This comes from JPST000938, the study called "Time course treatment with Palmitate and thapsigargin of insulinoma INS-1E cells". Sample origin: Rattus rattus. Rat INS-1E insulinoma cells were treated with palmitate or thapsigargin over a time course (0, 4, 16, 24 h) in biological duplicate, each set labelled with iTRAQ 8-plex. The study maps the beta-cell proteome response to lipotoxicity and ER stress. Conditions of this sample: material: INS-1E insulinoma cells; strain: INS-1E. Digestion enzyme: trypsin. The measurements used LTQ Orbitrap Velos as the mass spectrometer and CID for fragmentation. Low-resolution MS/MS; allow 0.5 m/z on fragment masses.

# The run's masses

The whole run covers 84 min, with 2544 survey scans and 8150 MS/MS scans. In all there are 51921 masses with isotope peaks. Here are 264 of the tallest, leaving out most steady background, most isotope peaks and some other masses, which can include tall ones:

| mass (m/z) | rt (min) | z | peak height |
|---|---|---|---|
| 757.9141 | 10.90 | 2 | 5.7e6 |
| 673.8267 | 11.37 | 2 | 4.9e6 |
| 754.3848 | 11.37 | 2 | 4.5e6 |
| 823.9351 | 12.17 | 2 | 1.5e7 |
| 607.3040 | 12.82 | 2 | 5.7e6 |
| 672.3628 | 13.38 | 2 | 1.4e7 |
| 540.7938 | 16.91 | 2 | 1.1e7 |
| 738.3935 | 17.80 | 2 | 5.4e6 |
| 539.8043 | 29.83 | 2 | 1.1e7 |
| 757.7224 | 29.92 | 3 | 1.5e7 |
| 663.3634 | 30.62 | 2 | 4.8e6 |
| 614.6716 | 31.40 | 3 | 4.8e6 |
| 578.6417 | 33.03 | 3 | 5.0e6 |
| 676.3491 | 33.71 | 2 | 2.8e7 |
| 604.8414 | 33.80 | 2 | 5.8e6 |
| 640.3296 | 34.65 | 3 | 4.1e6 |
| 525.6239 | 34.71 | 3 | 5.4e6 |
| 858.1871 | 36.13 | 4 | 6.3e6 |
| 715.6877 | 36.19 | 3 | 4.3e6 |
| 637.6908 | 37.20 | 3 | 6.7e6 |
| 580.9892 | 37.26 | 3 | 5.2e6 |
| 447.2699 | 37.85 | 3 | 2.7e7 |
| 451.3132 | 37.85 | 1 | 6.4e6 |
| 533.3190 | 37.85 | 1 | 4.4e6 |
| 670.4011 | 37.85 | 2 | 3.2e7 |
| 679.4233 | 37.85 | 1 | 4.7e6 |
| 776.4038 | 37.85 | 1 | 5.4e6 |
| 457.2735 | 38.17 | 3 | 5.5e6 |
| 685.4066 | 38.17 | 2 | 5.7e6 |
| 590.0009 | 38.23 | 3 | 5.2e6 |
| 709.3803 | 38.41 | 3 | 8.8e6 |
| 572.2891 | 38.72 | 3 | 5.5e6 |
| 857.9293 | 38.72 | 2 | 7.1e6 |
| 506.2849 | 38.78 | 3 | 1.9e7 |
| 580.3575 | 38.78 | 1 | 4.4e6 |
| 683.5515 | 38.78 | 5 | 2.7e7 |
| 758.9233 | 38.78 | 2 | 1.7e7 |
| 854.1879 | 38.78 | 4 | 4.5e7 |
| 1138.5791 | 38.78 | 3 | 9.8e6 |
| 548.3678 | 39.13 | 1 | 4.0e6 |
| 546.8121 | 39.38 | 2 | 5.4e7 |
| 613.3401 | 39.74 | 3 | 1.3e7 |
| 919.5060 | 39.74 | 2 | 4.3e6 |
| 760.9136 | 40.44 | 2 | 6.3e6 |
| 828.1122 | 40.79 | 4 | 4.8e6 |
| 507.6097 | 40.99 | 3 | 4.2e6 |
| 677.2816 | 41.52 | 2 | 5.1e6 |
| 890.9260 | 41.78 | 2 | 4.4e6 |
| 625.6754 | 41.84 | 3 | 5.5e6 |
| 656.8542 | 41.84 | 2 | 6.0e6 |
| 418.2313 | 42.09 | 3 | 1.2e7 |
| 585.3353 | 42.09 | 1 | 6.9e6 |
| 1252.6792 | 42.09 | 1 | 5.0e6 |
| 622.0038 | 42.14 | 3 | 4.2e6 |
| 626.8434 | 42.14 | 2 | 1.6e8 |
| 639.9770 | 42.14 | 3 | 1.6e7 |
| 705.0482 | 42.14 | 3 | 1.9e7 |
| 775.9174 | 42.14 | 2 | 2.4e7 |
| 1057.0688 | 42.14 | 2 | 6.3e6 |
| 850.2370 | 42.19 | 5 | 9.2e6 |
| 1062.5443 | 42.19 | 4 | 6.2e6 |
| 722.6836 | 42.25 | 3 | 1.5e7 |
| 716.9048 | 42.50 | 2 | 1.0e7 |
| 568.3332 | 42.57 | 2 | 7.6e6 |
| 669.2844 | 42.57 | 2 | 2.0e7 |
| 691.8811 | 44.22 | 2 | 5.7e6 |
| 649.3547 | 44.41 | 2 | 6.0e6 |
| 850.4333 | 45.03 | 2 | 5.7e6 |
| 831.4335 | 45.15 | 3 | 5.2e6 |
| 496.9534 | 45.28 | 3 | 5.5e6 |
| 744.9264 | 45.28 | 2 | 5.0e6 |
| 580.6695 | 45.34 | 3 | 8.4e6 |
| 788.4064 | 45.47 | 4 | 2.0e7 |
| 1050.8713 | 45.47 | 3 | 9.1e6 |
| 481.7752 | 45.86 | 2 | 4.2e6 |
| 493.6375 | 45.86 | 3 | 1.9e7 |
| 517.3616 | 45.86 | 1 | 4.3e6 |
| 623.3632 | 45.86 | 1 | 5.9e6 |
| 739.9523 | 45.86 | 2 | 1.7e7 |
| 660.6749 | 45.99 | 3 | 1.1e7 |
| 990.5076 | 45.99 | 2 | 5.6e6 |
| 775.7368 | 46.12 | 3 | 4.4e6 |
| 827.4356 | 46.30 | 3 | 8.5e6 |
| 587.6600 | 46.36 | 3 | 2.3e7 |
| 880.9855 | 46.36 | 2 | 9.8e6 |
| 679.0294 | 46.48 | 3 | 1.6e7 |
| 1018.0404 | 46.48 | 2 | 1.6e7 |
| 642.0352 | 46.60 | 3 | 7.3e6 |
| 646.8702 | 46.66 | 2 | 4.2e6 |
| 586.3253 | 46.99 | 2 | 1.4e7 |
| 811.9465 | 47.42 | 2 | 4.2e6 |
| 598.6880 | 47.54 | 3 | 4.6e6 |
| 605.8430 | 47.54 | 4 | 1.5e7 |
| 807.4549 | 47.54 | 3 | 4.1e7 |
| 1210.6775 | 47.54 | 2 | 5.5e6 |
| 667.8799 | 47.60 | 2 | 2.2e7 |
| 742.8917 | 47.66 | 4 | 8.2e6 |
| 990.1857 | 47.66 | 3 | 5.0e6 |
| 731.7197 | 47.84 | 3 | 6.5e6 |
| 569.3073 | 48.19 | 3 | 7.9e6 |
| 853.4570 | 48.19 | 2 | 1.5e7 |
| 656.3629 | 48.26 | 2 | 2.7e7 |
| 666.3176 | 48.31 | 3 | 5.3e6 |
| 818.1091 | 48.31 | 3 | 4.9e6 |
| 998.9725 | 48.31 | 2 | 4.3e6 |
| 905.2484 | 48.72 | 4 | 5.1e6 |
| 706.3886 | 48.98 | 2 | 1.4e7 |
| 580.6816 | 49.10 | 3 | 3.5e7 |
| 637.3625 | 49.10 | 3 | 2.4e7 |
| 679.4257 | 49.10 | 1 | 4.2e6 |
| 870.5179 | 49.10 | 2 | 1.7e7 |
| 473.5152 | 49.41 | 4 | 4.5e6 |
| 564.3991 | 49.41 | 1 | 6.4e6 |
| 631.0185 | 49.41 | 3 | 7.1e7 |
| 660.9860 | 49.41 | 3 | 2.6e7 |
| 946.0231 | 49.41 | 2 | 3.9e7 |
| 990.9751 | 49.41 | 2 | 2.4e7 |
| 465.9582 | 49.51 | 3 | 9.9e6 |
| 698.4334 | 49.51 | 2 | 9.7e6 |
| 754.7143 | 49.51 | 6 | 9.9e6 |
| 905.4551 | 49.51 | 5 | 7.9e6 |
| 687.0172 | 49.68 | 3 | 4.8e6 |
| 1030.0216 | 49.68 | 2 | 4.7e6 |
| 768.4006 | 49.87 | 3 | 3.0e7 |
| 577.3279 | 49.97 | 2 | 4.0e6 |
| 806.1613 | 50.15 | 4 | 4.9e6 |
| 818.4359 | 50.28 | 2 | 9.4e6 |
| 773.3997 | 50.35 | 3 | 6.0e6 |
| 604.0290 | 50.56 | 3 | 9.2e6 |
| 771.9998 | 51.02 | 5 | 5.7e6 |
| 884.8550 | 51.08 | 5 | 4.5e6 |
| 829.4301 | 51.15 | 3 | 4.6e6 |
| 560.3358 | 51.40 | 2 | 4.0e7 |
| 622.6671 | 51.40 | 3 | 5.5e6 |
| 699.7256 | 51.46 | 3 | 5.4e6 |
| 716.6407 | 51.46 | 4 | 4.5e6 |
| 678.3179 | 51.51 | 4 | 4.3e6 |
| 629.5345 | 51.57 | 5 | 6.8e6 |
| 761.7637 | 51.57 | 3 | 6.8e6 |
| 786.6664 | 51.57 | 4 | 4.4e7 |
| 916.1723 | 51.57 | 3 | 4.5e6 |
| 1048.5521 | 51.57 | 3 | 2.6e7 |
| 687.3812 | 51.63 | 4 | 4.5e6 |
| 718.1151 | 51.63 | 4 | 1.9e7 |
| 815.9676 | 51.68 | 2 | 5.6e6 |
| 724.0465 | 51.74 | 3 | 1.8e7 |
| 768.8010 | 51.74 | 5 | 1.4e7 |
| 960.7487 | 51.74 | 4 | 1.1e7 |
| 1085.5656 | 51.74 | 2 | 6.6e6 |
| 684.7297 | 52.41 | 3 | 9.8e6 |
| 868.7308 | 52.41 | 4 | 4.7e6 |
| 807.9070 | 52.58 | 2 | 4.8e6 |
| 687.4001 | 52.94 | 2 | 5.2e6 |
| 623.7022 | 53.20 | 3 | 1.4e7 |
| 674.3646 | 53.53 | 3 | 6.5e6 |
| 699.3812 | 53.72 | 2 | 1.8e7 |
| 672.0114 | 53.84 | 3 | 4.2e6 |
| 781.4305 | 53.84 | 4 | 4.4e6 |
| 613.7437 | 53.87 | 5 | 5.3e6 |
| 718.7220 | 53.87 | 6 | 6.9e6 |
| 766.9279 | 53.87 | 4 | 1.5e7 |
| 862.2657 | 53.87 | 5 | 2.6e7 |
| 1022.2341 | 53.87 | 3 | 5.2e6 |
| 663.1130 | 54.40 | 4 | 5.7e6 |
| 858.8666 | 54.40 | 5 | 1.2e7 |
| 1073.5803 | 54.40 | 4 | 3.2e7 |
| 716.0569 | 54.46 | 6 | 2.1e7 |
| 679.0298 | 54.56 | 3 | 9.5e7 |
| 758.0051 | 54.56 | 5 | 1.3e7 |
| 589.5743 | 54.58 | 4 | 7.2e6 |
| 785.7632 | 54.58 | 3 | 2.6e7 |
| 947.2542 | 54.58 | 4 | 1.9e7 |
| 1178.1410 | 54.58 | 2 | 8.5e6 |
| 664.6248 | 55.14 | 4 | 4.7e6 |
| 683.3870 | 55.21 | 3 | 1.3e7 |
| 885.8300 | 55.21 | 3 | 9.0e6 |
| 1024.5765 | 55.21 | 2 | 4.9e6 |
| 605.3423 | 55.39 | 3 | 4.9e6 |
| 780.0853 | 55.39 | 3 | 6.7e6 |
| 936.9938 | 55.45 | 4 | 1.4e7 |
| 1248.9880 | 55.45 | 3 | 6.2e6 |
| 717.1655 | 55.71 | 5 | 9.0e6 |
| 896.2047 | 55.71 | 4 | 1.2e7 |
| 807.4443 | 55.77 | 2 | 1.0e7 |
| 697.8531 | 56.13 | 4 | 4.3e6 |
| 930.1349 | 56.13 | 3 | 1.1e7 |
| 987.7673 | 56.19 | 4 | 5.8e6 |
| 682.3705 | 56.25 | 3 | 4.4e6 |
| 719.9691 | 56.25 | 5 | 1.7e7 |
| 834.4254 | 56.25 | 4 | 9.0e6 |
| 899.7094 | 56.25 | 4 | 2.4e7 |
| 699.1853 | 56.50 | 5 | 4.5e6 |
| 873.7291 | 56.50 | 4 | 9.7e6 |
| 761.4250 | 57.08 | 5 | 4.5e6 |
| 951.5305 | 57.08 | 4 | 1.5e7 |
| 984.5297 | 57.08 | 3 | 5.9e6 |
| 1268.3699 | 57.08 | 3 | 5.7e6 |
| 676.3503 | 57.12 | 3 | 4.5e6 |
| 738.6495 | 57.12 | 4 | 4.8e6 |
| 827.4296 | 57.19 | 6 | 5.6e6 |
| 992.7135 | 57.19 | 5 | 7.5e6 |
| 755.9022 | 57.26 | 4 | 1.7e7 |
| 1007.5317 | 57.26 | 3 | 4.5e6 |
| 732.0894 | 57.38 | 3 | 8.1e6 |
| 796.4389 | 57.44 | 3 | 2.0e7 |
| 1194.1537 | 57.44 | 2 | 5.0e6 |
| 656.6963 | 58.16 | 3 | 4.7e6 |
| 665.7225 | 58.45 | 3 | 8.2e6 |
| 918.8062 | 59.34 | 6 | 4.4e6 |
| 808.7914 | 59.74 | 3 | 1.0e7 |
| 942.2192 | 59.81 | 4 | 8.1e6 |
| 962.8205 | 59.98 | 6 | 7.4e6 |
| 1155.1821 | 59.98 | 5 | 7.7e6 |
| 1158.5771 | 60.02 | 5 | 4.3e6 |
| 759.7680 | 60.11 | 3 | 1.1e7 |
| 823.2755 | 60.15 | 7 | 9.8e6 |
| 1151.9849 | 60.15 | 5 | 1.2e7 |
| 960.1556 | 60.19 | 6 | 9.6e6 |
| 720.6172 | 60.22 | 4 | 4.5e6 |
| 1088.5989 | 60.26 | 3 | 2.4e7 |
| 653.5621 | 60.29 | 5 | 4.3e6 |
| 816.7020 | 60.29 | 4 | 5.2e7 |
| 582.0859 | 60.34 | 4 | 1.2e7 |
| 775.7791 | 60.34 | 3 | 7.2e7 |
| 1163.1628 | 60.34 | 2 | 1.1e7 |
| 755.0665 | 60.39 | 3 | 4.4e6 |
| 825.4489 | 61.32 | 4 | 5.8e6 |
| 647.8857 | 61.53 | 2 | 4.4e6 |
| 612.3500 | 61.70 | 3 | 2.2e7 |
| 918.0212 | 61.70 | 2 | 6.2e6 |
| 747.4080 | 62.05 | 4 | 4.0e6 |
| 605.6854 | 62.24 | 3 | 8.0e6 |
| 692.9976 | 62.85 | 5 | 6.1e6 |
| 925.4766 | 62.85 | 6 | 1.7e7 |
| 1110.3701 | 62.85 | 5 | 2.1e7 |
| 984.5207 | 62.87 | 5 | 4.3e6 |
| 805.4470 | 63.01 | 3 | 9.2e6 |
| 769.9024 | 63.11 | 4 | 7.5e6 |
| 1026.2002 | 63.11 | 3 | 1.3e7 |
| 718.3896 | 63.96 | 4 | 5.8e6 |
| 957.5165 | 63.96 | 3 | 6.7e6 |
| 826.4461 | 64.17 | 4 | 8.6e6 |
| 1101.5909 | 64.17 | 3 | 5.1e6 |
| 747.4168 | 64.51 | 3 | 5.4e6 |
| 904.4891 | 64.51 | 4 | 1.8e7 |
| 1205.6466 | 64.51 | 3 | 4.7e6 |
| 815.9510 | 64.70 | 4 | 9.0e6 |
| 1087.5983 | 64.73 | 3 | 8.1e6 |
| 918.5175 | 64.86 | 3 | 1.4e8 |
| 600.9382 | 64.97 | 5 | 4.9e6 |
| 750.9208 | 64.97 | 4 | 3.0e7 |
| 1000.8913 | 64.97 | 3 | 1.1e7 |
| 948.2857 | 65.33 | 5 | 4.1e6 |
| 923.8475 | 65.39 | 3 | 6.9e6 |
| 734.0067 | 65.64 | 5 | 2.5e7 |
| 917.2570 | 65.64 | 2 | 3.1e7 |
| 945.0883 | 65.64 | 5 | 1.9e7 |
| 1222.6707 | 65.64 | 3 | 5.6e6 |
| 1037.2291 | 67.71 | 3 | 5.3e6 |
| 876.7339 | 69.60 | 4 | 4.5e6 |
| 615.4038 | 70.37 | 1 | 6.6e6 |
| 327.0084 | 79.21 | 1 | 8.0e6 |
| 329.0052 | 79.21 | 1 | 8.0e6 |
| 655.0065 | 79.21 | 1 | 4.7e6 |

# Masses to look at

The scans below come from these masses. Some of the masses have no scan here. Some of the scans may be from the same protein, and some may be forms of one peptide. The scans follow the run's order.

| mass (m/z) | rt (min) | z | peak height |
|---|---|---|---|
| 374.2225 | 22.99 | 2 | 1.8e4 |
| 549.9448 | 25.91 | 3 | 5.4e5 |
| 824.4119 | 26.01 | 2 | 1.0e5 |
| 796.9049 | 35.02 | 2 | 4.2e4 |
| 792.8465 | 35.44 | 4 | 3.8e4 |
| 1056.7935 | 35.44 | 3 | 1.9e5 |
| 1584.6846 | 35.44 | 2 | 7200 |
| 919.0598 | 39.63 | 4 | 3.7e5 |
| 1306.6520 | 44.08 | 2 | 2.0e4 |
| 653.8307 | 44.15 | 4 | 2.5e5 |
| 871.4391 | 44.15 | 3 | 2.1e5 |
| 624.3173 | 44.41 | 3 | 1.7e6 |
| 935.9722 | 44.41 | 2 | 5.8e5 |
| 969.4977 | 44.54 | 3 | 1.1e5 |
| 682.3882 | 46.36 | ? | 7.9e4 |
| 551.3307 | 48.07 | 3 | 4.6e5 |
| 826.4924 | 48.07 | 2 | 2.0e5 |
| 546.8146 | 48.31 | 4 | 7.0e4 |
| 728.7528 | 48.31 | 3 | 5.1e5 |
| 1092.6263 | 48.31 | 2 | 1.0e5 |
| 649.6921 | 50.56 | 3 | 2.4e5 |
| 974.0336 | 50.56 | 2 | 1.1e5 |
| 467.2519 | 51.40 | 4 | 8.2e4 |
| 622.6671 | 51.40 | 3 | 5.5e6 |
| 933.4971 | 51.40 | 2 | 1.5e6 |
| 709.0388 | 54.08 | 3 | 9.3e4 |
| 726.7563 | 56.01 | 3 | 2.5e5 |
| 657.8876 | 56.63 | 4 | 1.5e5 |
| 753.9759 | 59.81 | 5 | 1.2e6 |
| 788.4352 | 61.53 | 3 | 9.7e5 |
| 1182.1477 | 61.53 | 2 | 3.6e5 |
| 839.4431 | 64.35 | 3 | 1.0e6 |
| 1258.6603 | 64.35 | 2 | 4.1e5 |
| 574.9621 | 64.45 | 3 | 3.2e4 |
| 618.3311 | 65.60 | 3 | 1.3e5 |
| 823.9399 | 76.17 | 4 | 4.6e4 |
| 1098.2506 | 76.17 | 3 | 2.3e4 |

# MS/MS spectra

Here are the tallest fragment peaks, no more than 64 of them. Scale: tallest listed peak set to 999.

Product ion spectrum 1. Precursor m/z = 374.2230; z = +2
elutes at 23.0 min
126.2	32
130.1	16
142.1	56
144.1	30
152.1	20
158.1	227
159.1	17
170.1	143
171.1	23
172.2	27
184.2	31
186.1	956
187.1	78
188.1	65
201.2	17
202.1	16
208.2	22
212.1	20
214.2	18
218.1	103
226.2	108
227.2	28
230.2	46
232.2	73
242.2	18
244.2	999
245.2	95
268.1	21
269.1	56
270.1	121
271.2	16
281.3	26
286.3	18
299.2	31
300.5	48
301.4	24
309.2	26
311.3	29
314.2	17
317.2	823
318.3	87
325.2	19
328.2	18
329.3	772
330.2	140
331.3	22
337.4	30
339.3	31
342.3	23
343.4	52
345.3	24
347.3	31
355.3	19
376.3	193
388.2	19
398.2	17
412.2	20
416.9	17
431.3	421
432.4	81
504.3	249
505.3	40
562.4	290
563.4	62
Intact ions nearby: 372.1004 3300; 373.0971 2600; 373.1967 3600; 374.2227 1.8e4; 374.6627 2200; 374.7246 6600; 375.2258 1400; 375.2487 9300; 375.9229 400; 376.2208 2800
Peptide: none found

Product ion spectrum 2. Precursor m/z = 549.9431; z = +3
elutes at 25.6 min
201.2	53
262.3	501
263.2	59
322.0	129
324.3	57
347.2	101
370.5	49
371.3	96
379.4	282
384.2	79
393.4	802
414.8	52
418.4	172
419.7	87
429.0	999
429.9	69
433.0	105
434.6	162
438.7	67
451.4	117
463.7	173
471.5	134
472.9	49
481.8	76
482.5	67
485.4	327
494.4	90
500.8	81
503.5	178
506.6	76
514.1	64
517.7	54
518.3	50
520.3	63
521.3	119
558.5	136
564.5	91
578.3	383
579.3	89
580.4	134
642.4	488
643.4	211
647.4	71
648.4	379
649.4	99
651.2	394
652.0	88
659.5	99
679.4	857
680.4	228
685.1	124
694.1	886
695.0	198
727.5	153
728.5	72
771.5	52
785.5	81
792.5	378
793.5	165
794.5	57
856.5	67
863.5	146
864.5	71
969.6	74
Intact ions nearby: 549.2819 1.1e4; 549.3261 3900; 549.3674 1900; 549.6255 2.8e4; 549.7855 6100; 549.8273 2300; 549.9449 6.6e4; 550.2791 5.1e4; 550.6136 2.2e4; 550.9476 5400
Peptide: (+304.21)-LDDHAITGGSDSR - 99%
Annotation:
262.3 → y2
393.4 → b4^2
418.4 → b1
429.0 → b5^2
485.4 → b6^2
500.8 → y10^2
521.3 → y5
558.5 → y11^2
564.5 → b8^2
578.3 → y6
579.3 → y6 isotope
648.4 → b3
649.4 → b3 isotope
679.4 → y7
680.4 → y7 isotope
685.1 → b11-18^2
694.1 → b11^2
785.5 → b4
792.5 → y8
793.5 → y8 isotope
856.5 → b5
863.5 → y9
864.5 → y9 isotope
969.6 → b6

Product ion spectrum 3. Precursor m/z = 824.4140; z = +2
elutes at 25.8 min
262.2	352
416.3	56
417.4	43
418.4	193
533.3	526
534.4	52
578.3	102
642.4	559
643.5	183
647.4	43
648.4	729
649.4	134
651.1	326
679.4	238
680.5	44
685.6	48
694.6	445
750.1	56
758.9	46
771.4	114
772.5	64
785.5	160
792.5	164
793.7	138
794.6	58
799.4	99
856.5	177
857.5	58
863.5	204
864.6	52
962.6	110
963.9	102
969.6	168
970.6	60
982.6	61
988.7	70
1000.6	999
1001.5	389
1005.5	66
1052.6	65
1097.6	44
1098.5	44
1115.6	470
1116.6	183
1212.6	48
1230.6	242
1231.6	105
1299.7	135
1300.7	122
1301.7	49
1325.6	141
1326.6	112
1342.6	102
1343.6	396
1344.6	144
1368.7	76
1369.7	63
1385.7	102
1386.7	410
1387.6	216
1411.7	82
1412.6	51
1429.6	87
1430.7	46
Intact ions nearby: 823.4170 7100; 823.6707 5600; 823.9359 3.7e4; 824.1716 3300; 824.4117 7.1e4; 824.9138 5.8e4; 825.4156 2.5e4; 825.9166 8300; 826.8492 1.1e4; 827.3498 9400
The same neutral mass as scan 2, in a different charge state and at about the same time. Recurring here: scan 2's b4, b5, b6, y2, y6, y7, y8 and y9.
Peptide: (+304.21)-LDDHAITGGSDSR - 99%
Annotation:
262.2 → y2
418.4 → b1
533.3 → b2
534.4 → b2 isotope
578.3 → y6
648.4 → b3
649.4 → b3 isotope
679.4 → y7
680.5 → y7 isotope
785.5 → b4
792.5 → y8
856.5 → b5
857.5 → b5 isotope
863.5 → y9
864.6 → y9 isotope
969.6 → b6
970.6 → b6 isotope
982.6 → y10-18
1000.6 → y10
1001.5 → y10 isotope
1052.6 → b7-18
1097.6 → y11-18
1098.5 → y11-17
1115.6 → y11
1116.6 → y11 isotope
1212.6 → y12-18
1230.6 → y12
1231.6 → y12 isotope
1368.7 → b11-18
1369.7 → b11-18 isotope
1386.7 → b11
1387.6 → b11 isotope

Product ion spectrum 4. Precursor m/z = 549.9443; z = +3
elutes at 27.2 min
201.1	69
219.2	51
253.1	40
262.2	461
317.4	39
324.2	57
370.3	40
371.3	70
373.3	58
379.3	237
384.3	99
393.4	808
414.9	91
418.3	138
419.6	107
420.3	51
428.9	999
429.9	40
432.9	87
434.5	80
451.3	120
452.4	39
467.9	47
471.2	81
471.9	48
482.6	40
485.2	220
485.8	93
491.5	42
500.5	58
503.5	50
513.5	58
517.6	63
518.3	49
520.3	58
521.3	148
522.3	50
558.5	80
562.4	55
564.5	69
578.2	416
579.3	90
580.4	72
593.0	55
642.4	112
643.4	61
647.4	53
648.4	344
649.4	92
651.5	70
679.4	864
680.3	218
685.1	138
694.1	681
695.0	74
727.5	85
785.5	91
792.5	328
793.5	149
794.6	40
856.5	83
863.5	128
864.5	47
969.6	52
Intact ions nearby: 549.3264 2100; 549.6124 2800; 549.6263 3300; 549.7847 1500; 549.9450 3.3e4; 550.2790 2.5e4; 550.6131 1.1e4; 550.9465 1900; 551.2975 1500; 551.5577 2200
The same neutral mass as scan 3, in a different charge state. The peaks in common include scan 3's b4, b5, b6, y2, y6, y7, y8 and y9.
Peptide: (+304.21)-LDDHAITGGSDSR - 99%
Annotation:
262.2 → y2
393.4 → b4^2
418.3 → b1
428.9 → b5^2
485.2 → b6^2
521.3 → y5
522.3 → y5 isotope
558.5 → y11^2
564.5 → b8^2
578.2 → y6
579.3 → y6 isotope
593.0 → b9^2
648.4 → b3
649.4 → b3 isotope
679.4 → y7
680.3 → y7 isotope
685.1 → b11-18^2
694.1 → b11^2
785.5 → b4
792.5 → y8
793.5 → y8 isotope
856.5 → b5
863.5 → y9
864.5 → y9 isotope
969.6 → b6

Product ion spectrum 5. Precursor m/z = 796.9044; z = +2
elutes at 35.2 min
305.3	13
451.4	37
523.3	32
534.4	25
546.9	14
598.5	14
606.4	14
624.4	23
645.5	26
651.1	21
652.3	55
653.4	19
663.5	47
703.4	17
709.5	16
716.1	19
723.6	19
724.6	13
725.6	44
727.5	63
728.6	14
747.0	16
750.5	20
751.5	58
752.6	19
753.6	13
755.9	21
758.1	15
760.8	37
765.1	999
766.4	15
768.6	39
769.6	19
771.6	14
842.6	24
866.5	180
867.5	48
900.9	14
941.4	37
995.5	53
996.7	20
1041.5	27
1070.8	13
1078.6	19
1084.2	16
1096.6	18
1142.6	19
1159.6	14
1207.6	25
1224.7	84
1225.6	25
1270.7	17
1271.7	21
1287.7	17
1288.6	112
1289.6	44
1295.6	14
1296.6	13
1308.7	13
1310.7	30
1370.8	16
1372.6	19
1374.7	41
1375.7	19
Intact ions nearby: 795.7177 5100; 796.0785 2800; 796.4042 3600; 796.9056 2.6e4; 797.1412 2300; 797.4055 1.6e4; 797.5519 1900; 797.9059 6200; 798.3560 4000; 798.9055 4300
Peptide: unknown

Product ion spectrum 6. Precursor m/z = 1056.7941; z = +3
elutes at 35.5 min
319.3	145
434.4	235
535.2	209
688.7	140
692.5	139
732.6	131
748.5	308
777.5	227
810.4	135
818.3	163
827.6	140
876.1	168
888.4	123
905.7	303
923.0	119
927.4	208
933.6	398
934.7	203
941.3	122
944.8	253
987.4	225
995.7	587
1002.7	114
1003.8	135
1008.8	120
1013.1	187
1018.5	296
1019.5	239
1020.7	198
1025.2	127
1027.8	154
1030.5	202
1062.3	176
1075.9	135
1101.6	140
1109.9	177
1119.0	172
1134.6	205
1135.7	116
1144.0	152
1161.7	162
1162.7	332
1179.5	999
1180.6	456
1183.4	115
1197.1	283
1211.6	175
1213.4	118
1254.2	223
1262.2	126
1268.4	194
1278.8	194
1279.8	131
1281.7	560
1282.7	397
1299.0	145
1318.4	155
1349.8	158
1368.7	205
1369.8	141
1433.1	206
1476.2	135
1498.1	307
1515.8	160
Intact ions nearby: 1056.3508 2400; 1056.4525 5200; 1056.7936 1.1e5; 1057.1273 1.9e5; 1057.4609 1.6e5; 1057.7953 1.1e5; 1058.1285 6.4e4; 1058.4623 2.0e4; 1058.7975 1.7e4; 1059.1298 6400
Peptide: (+304.21)-ENSLGQNSFSM(+15.99)M(+15.99)NNVC(+57.02)NQNQDTGSR - 99%
Annotation:
319.3 → y3
434.4 → b1
535.2 → y5
748.5 → b4
777.5 → y7
827.6 → y14^2
888.4 → y8-17
905.7 → y8
933.6 → b6
934.7 → b6 isotope
944.8 → y16^2
995.7 → b15^2
1030.5 → b7-17
1075.9 → b16^2
1134.6 → b8
1135.7 → b8 isotope
1179.5 → y10
1180.6 → y10 isotope
1278.8 → y11
1279.8 → y11 isotope
1281.7 → b9
1282.7 → b9 isotope
1368.7 → b10
1369.8 → b10 isotope
1515.8 → b11

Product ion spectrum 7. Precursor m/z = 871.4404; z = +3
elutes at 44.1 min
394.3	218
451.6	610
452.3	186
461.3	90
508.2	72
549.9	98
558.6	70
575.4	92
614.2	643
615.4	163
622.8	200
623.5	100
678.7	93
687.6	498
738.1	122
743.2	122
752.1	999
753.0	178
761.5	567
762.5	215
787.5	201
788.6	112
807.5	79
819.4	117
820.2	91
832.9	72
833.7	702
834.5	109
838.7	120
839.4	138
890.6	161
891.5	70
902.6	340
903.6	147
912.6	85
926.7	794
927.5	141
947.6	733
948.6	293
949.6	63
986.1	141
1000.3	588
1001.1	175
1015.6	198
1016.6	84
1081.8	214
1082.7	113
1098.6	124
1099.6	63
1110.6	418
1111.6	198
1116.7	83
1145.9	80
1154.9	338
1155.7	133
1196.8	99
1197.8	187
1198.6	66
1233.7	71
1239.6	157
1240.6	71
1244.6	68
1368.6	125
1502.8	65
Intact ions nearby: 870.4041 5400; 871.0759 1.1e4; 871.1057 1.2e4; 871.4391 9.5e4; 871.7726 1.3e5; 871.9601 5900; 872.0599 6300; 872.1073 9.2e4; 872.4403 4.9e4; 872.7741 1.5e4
Peptide: (+304.21)-RNPDDITQEEYGEFYK(+304.21) - 99%
Annotation:
394.3 → b4^2
451.6 → y1 or b5^2
461.3 → b1
575.4 → b2
614.2 → y2 or b8-18^2
622.8 → b8^2
687.6 → b9^2
743.2 → b10-18^2
752.1 → b10^2
761.5 → y3
762.5 → y3 isotope
787.5 → b4
788.6 → b4 isotope
833.7 → b11^2
890.6 → y4
891.5 → y4 isotope
902.6 → b5
903.6 → b5 isotope
926.7 → b13^2
947.6 → y5
948.6 → y5 isotope
1000.3 → b14^2
1015.6 → b6
1016.6 → b6 isotope
1081.8 → b15^2
1098.6 → b7-18
1110.6 → y6
1111.6 → y6 isotope
1116.7 → b7
1239.6 → y7
1240.6 → y7 isotope
1244.6 → b8
1502.8 → b10

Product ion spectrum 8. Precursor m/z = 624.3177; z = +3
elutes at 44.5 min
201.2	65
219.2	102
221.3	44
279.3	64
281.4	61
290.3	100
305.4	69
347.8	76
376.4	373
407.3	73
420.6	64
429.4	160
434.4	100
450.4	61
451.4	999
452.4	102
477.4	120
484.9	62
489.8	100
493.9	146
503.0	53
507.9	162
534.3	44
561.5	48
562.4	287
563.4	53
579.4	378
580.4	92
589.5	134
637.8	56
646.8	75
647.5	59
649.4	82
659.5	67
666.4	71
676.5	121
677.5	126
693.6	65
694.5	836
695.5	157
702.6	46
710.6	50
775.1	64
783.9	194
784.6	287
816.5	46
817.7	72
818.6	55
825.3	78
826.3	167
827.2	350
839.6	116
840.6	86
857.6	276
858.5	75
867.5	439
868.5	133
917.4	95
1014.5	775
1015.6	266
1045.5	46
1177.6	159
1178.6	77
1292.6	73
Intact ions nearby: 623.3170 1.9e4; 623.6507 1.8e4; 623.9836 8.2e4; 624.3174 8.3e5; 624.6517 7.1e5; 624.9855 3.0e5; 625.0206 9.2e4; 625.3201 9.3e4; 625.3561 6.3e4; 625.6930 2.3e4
Peptide: (+304.21)-ATGDW(+31.99)FYDQK(+304.21) - 90%
Annotation:
290.3 → y2^2
347.8 → y3^2
376.4 → b1
429.4 → y4^2
434.4 → b5^2
451.4 → y1
452.4 → y1 isotope
477.4 → b2
493.9 → y5-18^2
503.0 → y5^2
507.9 → b6^2
534.3 → b3
561.5 → y2-18
562.4 → y2-17
563.4 → y2-17 isotope
579.4 → y2
580.4 → y2 isotope
589.5 → b7^2
646.8 → b8^2
649.4 → b4
676.5 → y3-18
677.5 → y3-17
694.5 → y3
695.5 → y3 isotope
839.6 → y4-18
857.6 → y4
858.5 → y4 isotope
867.5 → b5
868.5 → b5 isotope
1014.5 → b6
1015.6 → b6 isotope
1177.6 → b7
1178.6 → b7 isotope
1292.6 → b8

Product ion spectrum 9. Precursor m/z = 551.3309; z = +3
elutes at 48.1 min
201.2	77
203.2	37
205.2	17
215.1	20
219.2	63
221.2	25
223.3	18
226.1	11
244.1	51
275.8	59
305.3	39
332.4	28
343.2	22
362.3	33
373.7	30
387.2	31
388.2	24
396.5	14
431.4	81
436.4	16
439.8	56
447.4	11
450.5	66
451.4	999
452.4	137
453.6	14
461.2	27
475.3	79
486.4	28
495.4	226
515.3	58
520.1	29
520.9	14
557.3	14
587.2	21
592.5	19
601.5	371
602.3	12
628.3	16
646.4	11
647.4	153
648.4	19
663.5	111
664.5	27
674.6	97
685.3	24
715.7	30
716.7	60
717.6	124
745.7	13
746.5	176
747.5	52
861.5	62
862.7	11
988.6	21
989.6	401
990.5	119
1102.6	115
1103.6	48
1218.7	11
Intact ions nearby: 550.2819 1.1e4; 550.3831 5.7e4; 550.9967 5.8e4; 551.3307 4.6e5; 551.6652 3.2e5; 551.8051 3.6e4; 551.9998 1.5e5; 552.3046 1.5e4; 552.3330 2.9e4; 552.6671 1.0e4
Peptide: (+304.21)-GLGDVDQLVK(+304.21) - 99%
Annotation:
275.8 → y2^2
332.4 → y3^2
362.3 → b1
373.7 → b5^2
431.4 → b6^2
451.4 → y1
452.4 → y1 isotope
475.3 → b2
486.4 → b7-18^2
495.4 → b7^2
601.5 → b9^2
647.4 → b4
648.4 → b4 isotope
663.5 → y3
664.5 → y3 isotope
746.5 → b5
747.5 → b5 isotope
861.5 → b6
862.7 → b6 isotope
988.6 → y6-17
989.6 → b7
990.5 → b7 isotope
1102.6 → b8

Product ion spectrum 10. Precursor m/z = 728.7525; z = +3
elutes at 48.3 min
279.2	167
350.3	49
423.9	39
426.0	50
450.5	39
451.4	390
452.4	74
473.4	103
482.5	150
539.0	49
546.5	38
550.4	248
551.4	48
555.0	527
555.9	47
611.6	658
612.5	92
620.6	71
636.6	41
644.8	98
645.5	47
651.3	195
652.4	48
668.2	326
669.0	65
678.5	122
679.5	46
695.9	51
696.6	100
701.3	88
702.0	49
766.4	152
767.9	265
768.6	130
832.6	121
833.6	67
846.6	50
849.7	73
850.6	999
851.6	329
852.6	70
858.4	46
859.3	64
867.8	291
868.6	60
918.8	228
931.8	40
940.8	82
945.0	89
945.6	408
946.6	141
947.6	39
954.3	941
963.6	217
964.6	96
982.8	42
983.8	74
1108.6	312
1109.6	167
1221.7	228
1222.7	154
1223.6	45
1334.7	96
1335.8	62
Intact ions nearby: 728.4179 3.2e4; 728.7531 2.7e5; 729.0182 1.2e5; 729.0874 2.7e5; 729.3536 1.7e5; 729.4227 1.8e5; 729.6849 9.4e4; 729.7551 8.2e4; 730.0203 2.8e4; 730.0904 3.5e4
Peptide: (+304.21)-QIENGVYLIN(+0.98)GQVK(+304.21) - 90%
Annotation:
426.0 → y5^2
451.4 → y1
452.4 → y1 isotope
473.4 → b6^2 or y6-18^2
482.5 → y6^2
539.0 → y7^2
546.5 → b2
550.4 → y2
551.4 → y2 isotope
555.0 → b7^2
611.6 → b8^2
620.6 → y8^2
668.2 → b9^2
678.5 → y3
679.5 → y3 isotope
832.6 → y5-18
846.6 → b5
850.6 → y5
851.6 → y5 isotope
867.8 → b13^2 or y13-18^2
945.6 → b6 or y6-18
963.6 → y6
964.6 → y6 isotope
1108.6 → b7
1109.6 → b7 isotope
1221.7 → b8
1222.7 → b8 isotope
1334.7 → b9
1335.8 → b9 isotope

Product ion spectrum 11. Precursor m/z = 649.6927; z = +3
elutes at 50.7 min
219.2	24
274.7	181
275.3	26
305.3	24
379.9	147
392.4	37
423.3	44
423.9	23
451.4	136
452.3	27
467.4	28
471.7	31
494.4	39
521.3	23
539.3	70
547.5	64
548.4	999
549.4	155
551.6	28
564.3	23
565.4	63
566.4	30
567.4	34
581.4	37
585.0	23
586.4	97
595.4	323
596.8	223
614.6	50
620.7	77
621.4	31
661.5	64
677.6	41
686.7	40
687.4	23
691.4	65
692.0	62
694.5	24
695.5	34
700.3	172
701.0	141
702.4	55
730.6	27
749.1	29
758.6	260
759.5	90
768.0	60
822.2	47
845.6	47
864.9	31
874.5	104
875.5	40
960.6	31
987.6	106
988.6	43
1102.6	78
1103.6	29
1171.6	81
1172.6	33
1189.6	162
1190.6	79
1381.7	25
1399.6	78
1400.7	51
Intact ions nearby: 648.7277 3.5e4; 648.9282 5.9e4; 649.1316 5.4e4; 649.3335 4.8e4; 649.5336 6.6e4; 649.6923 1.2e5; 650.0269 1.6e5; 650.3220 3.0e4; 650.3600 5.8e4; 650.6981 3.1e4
Peptide: (+304.21)-SFYGDLDSPLPK(+304.21) - 99%
Annotation:
274.7 → y2^2
379.9 → y4^2
392.4 → b1
451.4 → y1
452.3 → y1 isotope
494.4 → b6^2
521.3 → b2-18
539.3 → b2
548.4 → y2
549.4 → y2 isotope
661.5 → y3
691.4 → b10-18^2
700.3 → b10^2
702.4 → b3
749.1 → b11^2
758.6 → y4
845.6 → y5
874.5 → b5
875.5 → b5 isotope
960.6 → y6
987.6 → b6
988.6 → b6 isotope
1102.6 → b7
1103.6 → b7 isotope
1171.6 → b8-18
1172.6 → b8-18 isotope
1189.6 → b8
1190.6 → b8 isotope
1381.7 → b10-18
1399.6 → b10
1400.7 → b10 isotope

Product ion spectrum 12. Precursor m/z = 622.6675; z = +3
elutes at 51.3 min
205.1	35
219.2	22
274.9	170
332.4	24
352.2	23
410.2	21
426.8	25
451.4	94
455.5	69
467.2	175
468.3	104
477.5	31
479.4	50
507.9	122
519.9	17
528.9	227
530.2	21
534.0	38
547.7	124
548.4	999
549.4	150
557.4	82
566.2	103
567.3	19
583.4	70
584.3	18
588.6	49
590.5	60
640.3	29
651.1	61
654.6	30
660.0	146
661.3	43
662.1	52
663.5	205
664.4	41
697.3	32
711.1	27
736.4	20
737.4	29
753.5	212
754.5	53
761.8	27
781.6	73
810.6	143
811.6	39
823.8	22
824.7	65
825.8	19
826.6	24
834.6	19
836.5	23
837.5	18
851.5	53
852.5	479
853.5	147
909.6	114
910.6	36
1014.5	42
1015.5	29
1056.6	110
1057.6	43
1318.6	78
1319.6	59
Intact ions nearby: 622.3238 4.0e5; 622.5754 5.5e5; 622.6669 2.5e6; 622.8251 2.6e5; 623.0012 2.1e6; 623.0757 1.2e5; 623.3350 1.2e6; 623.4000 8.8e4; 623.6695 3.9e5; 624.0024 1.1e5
Peptide: (+304.21)-YDGLVGM(+15.99)FDPK(+304.21) - 99%
Annotation:
274.9 → y2^2
332.4 → y3^2
426.8 → b5^2
451.4 → y1
455.5 → b6^2
479.4 → y5^2
507.9 → y6^2
528.9 → b7^2
548.4 → y2
549.4 → y2 isotope
557.4 → y7^2
583.4 → b2
584.3 → b2 isotope
640.3 → b3
651.1 → b9-18^2
660.0 → b9^2
663.5 → y3
664.4 → y3 isotope
753.5 → b4
754.5 → b4 isotope
810.6 → y4
811.6 → y4 isotope
852.5 → b5
853.5 → b5 isotope
909.6 → b6
910.6 → b6 isotope
1014.5 → y6
1015.5 → y6 isotope
1056.6 → b7
1057.6 → b7 isotope
1318.6 → b9
1319.6 → b9 isotope

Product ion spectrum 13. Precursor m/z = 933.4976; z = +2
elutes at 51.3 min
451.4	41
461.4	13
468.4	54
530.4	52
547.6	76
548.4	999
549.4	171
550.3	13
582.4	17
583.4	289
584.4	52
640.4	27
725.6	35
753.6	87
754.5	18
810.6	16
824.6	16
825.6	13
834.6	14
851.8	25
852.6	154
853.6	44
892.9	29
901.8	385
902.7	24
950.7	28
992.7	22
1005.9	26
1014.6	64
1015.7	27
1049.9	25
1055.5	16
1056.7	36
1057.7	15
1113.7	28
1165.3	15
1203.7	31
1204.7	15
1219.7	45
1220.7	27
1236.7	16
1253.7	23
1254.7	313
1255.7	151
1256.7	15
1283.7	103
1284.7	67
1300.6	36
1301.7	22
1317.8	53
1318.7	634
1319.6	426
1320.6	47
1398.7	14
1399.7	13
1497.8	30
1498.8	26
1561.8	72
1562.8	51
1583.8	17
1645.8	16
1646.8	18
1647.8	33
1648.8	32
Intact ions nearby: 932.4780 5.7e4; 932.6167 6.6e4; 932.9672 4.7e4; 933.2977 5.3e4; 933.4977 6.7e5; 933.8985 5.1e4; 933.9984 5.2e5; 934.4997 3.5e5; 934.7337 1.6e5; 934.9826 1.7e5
The same neutral mass as scan 12, in a different charge state and at about the same time. The peaks in common include scan 12's b4, b5, b7, b9, y1, y2, y4 and y6.
Peptide: (+304.21)-YDGLVGM(+15.99)FDPK(+304.21) - 99%
Annotation:
451.4 → y1
468.4 → b1
530.4 → y2-18
548.4 → y2
549.4 → y2 isotope
583.4 → b2
584.4 → b2 isotope
640.4 → b3
725.6 → a4
753.6 → b4
754.5 → b4 isotope
810.6 → y4
834.6 → b5-18
852.6 → b5
853.6 → b5 isotope
1014.6 → y6
1015.7 → y6 isotope
1056.7 → b7
1057.7 → b7 isotope
1113.7 → y7
1203.7 → b8
1204.7 → b8 isotope
1283.7 → y9
1284.7 → y9 isotope
1300.6 → b9-18
1301.7 → b9-18 isotope
1318.7 → b9
1319.6 → b9 isotope

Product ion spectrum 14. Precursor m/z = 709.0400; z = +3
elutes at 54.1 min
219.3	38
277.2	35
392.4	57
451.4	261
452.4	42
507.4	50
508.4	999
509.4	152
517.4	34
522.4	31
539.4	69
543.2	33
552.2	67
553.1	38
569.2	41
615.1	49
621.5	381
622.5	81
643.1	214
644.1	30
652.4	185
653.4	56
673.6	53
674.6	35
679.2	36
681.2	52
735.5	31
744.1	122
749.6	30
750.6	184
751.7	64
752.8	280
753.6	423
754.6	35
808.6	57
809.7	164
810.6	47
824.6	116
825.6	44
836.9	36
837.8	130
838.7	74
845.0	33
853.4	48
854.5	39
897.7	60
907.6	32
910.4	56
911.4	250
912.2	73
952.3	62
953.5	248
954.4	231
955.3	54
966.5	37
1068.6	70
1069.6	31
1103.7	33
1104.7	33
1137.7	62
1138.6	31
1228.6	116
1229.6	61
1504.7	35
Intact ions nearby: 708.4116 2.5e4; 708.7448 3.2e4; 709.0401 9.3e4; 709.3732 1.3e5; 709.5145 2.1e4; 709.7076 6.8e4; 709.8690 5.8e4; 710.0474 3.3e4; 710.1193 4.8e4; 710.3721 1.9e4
Peptide: (+304.21)-SFLTAEDC(+57.02)FELGK(+304.21) - 99%
Annotation:
392.4 → b1
451.4 → y1
452.4 → y1 isotope
508.4 → y2
509.4 → y2 isotope
539.4 → b2
615.1 → b8^2
621.5 → y3
622.5 → y3 isotope
652.4 → b3
653.4 → b3 isotope
735.5 → b4-18
744.1 → b10-18^2
750.6 → y4
751.7 → y4 isotope
752.8 → b10^2
753.6 → b4
754.6 → b4 isotope
809.7 → b11^2
824.6 → b5
825.6 → b5 isotope
837.8 → b12^2
897.7 → y5
953.5 → b6
1068.6 → b7
1069.6 → b7 isotope
1228.6 → b8
1229.6 → b8 isotope
1504.7 → b10

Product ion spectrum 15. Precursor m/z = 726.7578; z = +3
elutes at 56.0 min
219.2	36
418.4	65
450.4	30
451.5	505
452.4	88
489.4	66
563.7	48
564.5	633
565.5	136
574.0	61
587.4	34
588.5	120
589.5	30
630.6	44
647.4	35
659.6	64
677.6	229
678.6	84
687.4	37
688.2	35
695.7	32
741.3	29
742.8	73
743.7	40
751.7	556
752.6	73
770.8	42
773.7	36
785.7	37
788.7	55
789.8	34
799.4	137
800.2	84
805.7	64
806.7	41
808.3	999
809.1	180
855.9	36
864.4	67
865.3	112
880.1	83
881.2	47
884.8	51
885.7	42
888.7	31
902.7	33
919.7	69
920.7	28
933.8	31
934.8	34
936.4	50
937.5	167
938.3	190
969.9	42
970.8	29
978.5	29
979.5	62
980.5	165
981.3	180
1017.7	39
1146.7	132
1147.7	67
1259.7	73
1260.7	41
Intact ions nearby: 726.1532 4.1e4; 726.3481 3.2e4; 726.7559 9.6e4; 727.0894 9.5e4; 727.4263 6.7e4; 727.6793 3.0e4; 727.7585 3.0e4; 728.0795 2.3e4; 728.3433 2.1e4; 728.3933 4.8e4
Peptide: (+304.21)-LAVANDEELNQLLK(+304.21) - 99%
Annotation:
418.4 → b1
451.5 → y1
452.4 → y1 isotope
489.4 → b2
564.5 → y2
565.5 → y2 isotope
574.0 → b8^2
588.5 → b3
589.5 → b3 isotope
677.6 → y3
678.6 → y3 isotope
751.7 → b11^2
773.7 → b5
805.7 → y4
806.7 → y4 isotope
808.3 → b12^2
888.7 → b6
902.7 → y5-17
919.7 → y5
920.7 → y5 isotope
1017.7 → b7
1146.7 → b8
1147.7 → b8 isotope
1259.7 → b9
1260.7 → b9 isotope

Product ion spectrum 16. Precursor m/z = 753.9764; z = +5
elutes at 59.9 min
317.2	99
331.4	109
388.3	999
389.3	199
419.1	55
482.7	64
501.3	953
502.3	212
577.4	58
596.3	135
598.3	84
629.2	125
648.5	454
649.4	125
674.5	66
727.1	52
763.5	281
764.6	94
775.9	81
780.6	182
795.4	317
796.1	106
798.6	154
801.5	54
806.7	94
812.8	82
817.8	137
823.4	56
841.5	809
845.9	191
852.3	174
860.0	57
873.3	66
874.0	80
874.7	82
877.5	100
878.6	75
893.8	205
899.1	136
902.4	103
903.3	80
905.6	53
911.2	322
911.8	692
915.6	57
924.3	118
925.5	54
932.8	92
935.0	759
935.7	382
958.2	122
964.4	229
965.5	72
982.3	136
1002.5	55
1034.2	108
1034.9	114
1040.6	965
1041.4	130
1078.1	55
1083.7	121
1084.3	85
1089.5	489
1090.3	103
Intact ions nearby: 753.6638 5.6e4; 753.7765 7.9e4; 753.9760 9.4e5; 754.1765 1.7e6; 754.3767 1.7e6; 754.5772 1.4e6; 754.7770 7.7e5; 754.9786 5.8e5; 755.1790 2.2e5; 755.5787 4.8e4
Peptide: (+304.21)-LEDLQHM(+15.99)C(+57.02)LELTVW(+31.99)DREPLASNDFLGGVR - 80%
Annotation:
331.4 → y3
388.3 → y4
389.3 → y4 isotope
501.3 → y5
502.3 → y5 isotope
648.5 → y6
649.4 → y6 isotope
674.5 → b8^2
763.5 → y7
764.6 → y7 isotope
795.4 → b10^2
823.4 → y15^2
841.5 → b17^3
877.5 → y8
902.4 → b12^2
911.2 → b19^3
932.8 → y16^2
935.0 → b20^3
982.3 → y17^2
1040.6 → b6
1089.5 → y19^2 or b24^3

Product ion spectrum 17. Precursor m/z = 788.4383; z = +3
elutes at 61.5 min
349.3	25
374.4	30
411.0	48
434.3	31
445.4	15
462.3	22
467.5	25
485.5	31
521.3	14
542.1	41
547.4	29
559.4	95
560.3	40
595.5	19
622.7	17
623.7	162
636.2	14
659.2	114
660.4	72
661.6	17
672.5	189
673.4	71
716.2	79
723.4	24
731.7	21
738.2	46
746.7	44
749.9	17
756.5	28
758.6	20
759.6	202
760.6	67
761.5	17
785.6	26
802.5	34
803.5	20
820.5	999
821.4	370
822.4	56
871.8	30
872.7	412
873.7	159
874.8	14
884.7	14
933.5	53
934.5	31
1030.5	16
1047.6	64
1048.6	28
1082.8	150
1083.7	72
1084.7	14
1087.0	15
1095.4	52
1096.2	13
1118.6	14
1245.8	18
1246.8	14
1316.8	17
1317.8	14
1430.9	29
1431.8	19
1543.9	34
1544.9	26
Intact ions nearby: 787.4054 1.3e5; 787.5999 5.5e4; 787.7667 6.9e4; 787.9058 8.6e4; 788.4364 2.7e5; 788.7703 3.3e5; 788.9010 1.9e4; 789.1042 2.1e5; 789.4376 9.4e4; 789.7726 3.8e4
Peptide: (+304.21)-ELLVLPIYANLPSDM(+15.99)QAR - 99%
Annotation:
374.4 → y3
411.0 → y7^2
434.3 → b1
467.5 → y8^2
547.4 → b2
559.4 → y10^2
623.7 → b8^2
659.2 → b9^2
660.4 → b3
661.6 → b3 isotope
716.2 → b10^2
723.4 → y6
746.7 → y13^2
759.6 → b4
760.6 → b4 isotope
802.5 → y7-18
803.5 → y7-18 isotope
820.5 → y7
821.4 → y7 isotope
872.7 → b5
873.7 → b5 isotope
933.5 → y8
934.5 → y8 isotope
1047.6 → y9
1048.6 → y9 isotope
1082.8 → b7
1083.7 → b7 isotope
1095.4 → b17^2
1118.6 → y10
1430.9 → b10
1431.8 → b10 isotope
1543.9 → b11
1544.9 → b11 isotope

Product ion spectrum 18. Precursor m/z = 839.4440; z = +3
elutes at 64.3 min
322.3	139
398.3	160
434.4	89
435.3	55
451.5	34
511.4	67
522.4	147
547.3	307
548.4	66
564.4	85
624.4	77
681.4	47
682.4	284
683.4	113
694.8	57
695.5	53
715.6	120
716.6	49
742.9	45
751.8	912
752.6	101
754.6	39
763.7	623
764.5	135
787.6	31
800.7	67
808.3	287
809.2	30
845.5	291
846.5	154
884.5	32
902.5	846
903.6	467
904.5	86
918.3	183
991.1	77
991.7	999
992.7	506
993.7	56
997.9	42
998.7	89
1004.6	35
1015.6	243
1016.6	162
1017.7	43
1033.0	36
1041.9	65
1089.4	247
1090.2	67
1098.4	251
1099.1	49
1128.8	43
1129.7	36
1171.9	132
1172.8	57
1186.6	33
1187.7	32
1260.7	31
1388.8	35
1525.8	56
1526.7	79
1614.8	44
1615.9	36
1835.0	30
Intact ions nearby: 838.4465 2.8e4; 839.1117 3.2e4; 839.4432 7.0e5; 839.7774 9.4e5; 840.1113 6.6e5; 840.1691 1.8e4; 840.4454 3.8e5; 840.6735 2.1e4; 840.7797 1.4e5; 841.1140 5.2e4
Peptide: (+304.21)-EIPALYPGDQLLGYC(+57.02)SLFR - 99%
Annotation:
322.3 → y2
434.4 → b1
522.4 → y4
547.3 → b2
548.4 → b2 isotope
682.4 → y5
683.4 → y5 isotope
715.6 → b4
716.6 → b4 isotope
751.8 → b11^2
754.6 → y13-18^2
763.7 → y13^2
808.3 → b12^2
845.5 → y6
846.5 → y6 isotope
884.5 → y7-18
902.5 → y7
903.6 → y7 isotope
918.3 → b14^2
991.7 → b6
992.7 → b6 isotope
1015.6 → y8
1016.6 → y8 isotope
1089.4 → b17-18^2
1098.4 → b17^2
1171.9 → b18^2
1260.7 → b9
1388.8 → b10
1525.8 → y13
1835.0 → b14

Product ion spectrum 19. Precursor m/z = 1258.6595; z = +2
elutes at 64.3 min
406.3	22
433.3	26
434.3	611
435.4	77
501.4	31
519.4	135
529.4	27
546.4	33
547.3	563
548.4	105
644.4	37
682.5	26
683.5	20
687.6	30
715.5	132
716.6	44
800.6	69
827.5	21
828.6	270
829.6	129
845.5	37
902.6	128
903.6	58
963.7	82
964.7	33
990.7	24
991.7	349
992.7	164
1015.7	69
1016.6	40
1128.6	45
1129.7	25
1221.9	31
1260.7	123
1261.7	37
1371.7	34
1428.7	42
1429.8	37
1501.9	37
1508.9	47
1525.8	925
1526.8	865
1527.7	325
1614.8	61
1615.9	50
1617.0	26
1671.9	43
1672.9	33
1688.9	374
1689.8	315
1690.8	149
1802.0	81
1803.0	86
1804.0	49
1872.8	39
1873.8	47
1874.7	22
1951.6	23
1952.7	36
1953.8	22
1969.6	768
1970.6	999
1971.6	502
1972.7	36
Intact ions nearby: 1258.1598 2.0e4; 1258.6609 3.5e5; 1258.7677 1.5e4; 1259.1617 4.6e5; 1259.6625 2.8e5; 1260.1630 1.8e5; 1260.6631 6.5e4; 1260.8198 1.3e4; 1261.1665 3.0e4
The same neutral mass as scan 18, at another charge and at about the same time. Recurring here: scan 18's b4, b6, b9, y5, y6, y7, y8 and y13.
Peptide: (+304.21)-EIPALYPGDQLLGYC(+57.02)SLFR - 99%
Annotation:
406.3 → a1
434.3 → b1
435.4 → y3
519.4 → a2
529.4 → b2-18
547.3 → b2
548.4 → b2 isotope
644.4 → b3
682.5 → y5
687.6 → a4
715.5 → b4
716.6 → b4 isotope
800.6 → a5
827.5 → y6-18
828.6 → b5
829.6 → b5 isotope
845.5 → y6
902.6 → y7
903.6 → y7 isotope
963.7 → a6
991.7 → b6
992.7 → b6 isotope
1015.7 → y8
1016.6 → y8 isotope
1128.6 → y9
1129.7 → y9 isotope
1260.7 → b9
1261.7 → b9 isotope
1428.7 → y12
1429.8 → y12 isotope
1501.9 → b11
1508.9 → y13-17
1525.8 → y13
1526.8 → y13 isotope
1614.8 → b12
1615.9 → b12 isotope
1688.9 → y14
1689.8 → y14 isotope
1802.0 → y15
1803.0 → y15 isotope

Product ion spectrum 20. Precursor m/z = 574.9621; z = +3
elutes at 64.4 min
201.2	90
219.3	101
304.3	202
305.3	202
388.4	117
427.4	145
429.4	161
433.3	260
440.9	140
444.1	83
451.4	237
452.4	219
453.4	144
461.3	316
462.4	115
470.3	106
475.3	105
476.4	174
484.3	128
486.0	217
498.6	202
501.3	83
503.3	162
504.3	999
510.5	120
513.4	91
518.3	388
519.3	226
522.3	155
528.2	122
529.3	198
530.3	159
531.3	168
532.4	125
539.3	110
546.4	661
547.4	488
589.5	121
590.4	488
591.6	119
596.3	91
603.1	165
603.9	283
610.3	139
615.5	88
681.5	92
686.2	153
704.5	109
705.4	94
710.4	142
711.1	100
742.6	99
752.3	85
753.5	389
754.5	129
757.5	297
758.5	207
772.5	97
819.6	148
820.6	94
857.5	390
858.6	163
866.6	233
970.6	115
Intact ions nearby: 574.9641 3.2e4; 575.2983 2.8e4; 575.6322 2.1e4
Peptide: (+304.21)-FSAFFDDAPVFR - 90%
Annotation:
304.3 → y2-18
510.5 → b6^2
518.3 → y4
539.3 → b2
589.5 → y5
610.3 → b3
704.5 → y6
757.5 → b4
819.6 → y7
820.6 → y7 isotope

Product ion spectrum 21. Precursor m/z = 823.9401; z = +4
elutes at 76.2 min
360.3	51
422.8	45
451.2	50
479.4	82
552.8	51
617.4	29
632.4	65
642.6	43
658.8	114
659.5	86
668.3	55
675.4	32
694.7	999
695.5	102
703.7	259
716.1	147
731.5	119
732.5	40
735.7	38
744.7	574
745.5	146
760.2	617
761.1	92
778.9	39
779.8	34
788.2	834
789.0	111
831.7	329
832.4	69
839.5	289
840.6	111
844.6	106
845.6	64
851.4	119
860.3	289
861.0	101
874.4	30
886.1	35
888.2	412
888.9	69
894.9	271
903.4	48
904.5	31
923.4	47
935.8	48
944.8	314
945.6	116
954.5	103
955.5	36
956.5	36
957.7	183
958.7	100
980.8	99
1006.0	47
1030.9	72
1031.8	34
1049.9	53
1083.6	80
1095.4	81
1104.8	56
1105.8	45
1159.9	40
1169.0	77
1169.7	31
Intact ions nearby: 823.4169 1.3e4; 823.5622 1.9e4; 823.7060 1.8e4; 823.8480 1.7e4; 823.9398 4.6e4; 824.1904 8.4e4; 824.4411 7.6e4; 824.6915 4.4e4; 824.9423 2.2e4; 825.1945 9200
Peptide: (+304.21)-DLVVLLFETALLSSGFSLEDPQTHSNR - 99%
Annotation:
479.4 → b6^2
632.4 → b3
716.1 → y12^2
731.5 → b4
732.5 → b4 isotope
744.7 → y13^2
760.2 → b11^2
788.2 → y14^2
831.7 → y15^2
839.5 → y7
840.6 → y7 isotope
844.6 → b5
845.6 → b5 isotope
860.3 → b13^2
888.2 → y16^2
944.8 → y17^2
954.5 → y8
955.5 → y8 isotope
957.7 → b6
958.7 → b6 isotope
1083.6 → y9
1095.4 → y20^2
1104.8 → b7

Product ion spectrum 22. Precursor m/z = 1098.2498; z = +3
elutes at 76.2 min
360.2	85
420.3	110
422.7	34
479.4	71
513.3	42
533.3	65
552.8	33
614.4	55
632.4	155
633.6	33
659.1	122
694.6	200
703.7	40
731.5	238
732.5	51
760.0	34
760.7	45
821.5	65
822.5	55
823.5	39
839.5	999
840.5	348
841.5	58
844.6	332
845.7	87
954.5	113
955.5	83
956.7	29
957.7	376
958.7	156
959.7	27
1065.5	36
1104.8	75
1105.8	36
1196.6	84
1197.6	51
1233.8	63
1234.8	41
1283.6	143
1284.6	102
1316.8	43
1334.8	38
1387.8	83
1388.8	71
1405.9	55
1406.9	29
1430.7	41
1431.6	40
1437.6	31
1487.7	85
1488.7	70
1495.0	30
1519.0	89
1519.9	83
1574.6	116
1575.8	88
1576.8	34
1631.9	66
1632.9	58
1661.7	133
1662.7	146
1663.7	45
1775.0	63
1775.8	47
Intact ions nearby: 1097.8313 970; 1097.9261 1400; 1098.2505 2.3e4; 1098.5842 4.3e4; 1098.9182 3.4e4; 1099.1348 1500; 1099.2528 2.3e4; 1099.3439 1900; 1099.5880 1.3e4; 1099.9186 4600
The same neutral mass as scan 21, in a different charge state and at about the same time. Recurring here: that scan's b3, b4, b5, b6, b7, y7 and y8.
Peptide: (+304.21)-DLVVLLFETALLSSGFSLEDPQTHSNR - 99%
Annotation:
420.3 → b1
513.3 → y4
533.3 → b2
632.4 → b3
633.6 → b3 isotope
731.5 → b4
732.5 → b4 isotope
821.5 → y7-18
839.5 → y7
840.5 → y7 isotope
844.6 → b5
845.7 → b5 isotope
954.5 → y8
955.5 → y8 isotope
957.7 → b6
958.7 → b6 isotope
1065.5 → y9-18
1104.8 → b7
1196.6 → y10
1197.6 → y10 isotope
1233.8 → b8
1234.8 → b8 isotope
1283.6 → y11
1284.6 → y11 isotope
1316.8 → b9-18
1334.8 → b9
1387.8 → b10-18
1388.8 → b10-18 isotope
1405.9 → b10
1406.9 → b10 isotope
1430.7 → y12
1431.6 → y12 isotope
1437.6 → y26^2
1487.7 → y13
1488.7 → y13 isotope
1519.0 → b11
1519.9 → b11 isotope
1775.0 → y16
1775.8 → y16 isotope

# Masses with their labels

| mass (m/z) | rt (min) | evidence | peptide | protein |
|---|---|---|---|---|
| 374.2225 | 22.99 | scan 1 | not assigned | - |
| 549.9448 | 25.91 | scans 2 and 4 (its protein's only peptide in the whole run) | (+304.21)-LDDHAITGGSDSR | Tbl3 (rests on one peptide) |
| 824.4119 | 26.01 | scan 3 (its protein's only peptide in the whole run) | (+304.21)-LDDHAITGGSDSR | Tbl3 (rests on one peptide) |
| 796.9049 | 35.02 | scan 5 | not assigned | - |
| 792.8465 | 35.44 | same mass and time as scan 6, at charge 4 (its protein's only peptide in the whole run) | (+304.21)-ENSLGQNSFSM(+15.99)M(+15.99)NNVC(+57.02)NQNQDTGSR | Mboat2 (rests on one peptide) |
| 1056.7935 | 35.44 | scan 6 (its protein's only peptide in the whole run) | (+304.21)-ENSLGQNSFSM(+15.99)M(+15.99)NNVC(+57.02)NQNQDTGSR | Mboat2 (rests on one peptide) |
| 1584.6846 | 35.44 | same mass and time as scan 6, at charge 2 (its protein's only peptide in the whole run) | (+304.21)-ENSLGQNSFSM(+15.99)M(+15.99)NNVC(+57.02)NQNQDTGSR | Mboat2 (rests on one peptide) |
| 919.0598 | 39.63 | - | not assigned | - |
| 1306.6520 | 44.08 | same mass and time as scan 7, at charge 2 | (+304.21)-RNPDDITQEEYGEFYK(+304.21) | Hsp90ab1 |
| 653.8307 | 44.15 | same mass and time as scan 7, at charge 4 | (+304.21)-RNPDDITQEEYGEFYK(+304.21) | Hsp90ab1 |
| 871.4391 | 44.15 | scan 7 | (+304.21)-RNPDDITQEEYGEFYK(+304.21) | Hsp90ab1 |
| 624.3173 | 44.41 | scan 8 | (+304.21)-ATGDW(+31.99)FYDQK(+304.21) | Sytl4 |
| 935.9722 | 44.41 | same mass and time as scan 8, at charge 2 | (+304.21)-ATGDW(+31.99)FYDQK(+304.21) | Sytl4 |
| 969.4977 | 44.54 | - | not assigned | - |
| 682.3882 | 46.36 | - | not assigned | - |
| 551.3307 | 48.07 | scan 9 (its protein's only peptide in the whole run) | (+304.21)-GLGDVDQLVK(+304.21) | Lpl (rests on one peptide) |
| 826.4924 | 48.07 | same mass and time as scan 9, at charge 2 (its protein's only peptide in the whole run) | (+304.21)-GLGDVDQLVK(+304.21) | Lpl (rests on one peptide) |
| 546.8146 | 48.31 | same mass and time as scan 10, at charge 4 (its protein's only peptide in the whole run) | (+304.21)-QIENGVYLIN(+0.98)GQVK(+304.21) | Odr4 (rests on one peptide) |
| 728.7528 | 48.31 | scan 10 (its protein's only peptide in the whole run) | (+304.21)-QIENGVYLIN(+0.98)GQVK(+304.21) | Odr4 (rests on one peptide) |
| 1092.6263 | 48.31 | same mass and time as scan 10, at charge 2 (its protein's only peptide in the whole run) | (+304.21)-QIENGVYLIN(+0.98)GQVK(+304.21) | Odr4 (rests on one peptide) |
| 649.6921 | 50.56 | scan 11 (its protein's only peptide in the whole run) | (+304.21)-SFYGDLDSPLPK(+304.21) | Mtcl3 (rests on one peptide) |
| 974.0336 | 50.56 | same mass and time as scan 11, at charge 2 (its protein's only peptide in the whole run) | (+304.21)-SFYGDLDSPLPK(+304.21) | Mtcl3 (rests on one peptide) |
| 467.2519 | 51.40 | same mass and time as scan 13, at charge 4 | (+304.21)-YDGLVGM(+15.99)FDPK(+304.21) | Hars1 |
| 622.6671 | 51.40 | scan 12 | (+304.21)-YDGLVGM(+15.99)FDPK(+304.21) | Hars1 |
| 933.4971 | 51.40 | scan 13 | (+304.21)-YDGLVGM(+15.99)FDPK(+304.21) | Hars1 |
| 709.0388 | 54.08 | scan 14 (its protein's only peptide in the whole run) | (+304.21)-SFLTAEDC(+57.02)FELGK(+304.21) | P4ha1 (rests on one peptide) |
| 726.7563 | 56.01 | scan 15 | (+304.21)-LAVANDEELNQLLK(+304.21) | Macroh2a1 |
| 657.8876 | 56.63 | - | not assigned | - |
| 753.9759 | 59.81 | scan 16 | (+304.21)-LEDLQHM(+15.99)C(+57.02)LELTVW(+31.99)DREPLASNDFLGGVR (uncertain) | Sytl4, if the peptide is right |
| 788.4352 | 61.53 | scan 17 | (+304.21)-ELLVLPIYANLPSDM(+15.99)QAR | Dhx16 |
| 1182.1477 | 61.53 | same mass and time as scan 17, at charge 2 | (+304.21)-ELLVLPIYANLPSDM(+15.99)QAR | Dhx16 |
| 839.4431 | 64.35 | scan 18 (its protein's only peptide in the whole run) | (+304.21)-EIPALYPGDQLLGYC(+57.02)SLFR | Vwa5b2 (rests on one peptide) |
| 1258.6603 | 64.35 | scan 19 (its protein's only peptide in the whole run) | (+304.21)-EIPALYPGDQLLGYC(+57.02)SLFR | Vwa5b2 (rests on one peptide) |
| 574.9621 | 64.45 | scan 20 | (+304.21)-FSAFFDDAPVFR | Dhx16 |
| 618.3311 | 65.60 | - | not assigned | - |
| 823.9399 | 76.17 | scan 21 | (+304.21)-DLVVLLFETALLSSGFSLEDPQTHSNR | Hsp90ab1 |
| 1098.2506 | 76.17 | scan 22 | (+304.21)-DLVVLLFETALLSSGFSLEDPQTHSNR | Hsp90ab1 |

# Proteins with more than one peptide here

- Scans 7, 21 and 22: 2 peptides of Heat shock protein HSP 90-beta (Hsp90ab1, P34058, Rattus norvegicus). These scans cover residues 291-306 and 653-679 of its 724 residues.
- Scans 17 and 20: 2 peptides of Pre-mRNA-splicing factor ATP-dependent RNA helicase DHX16 (Dhx16, A0A9K3Y7B8, Rattus norvegicus). These scans cover residues 563-574 and 644-661 of its 1044 residues.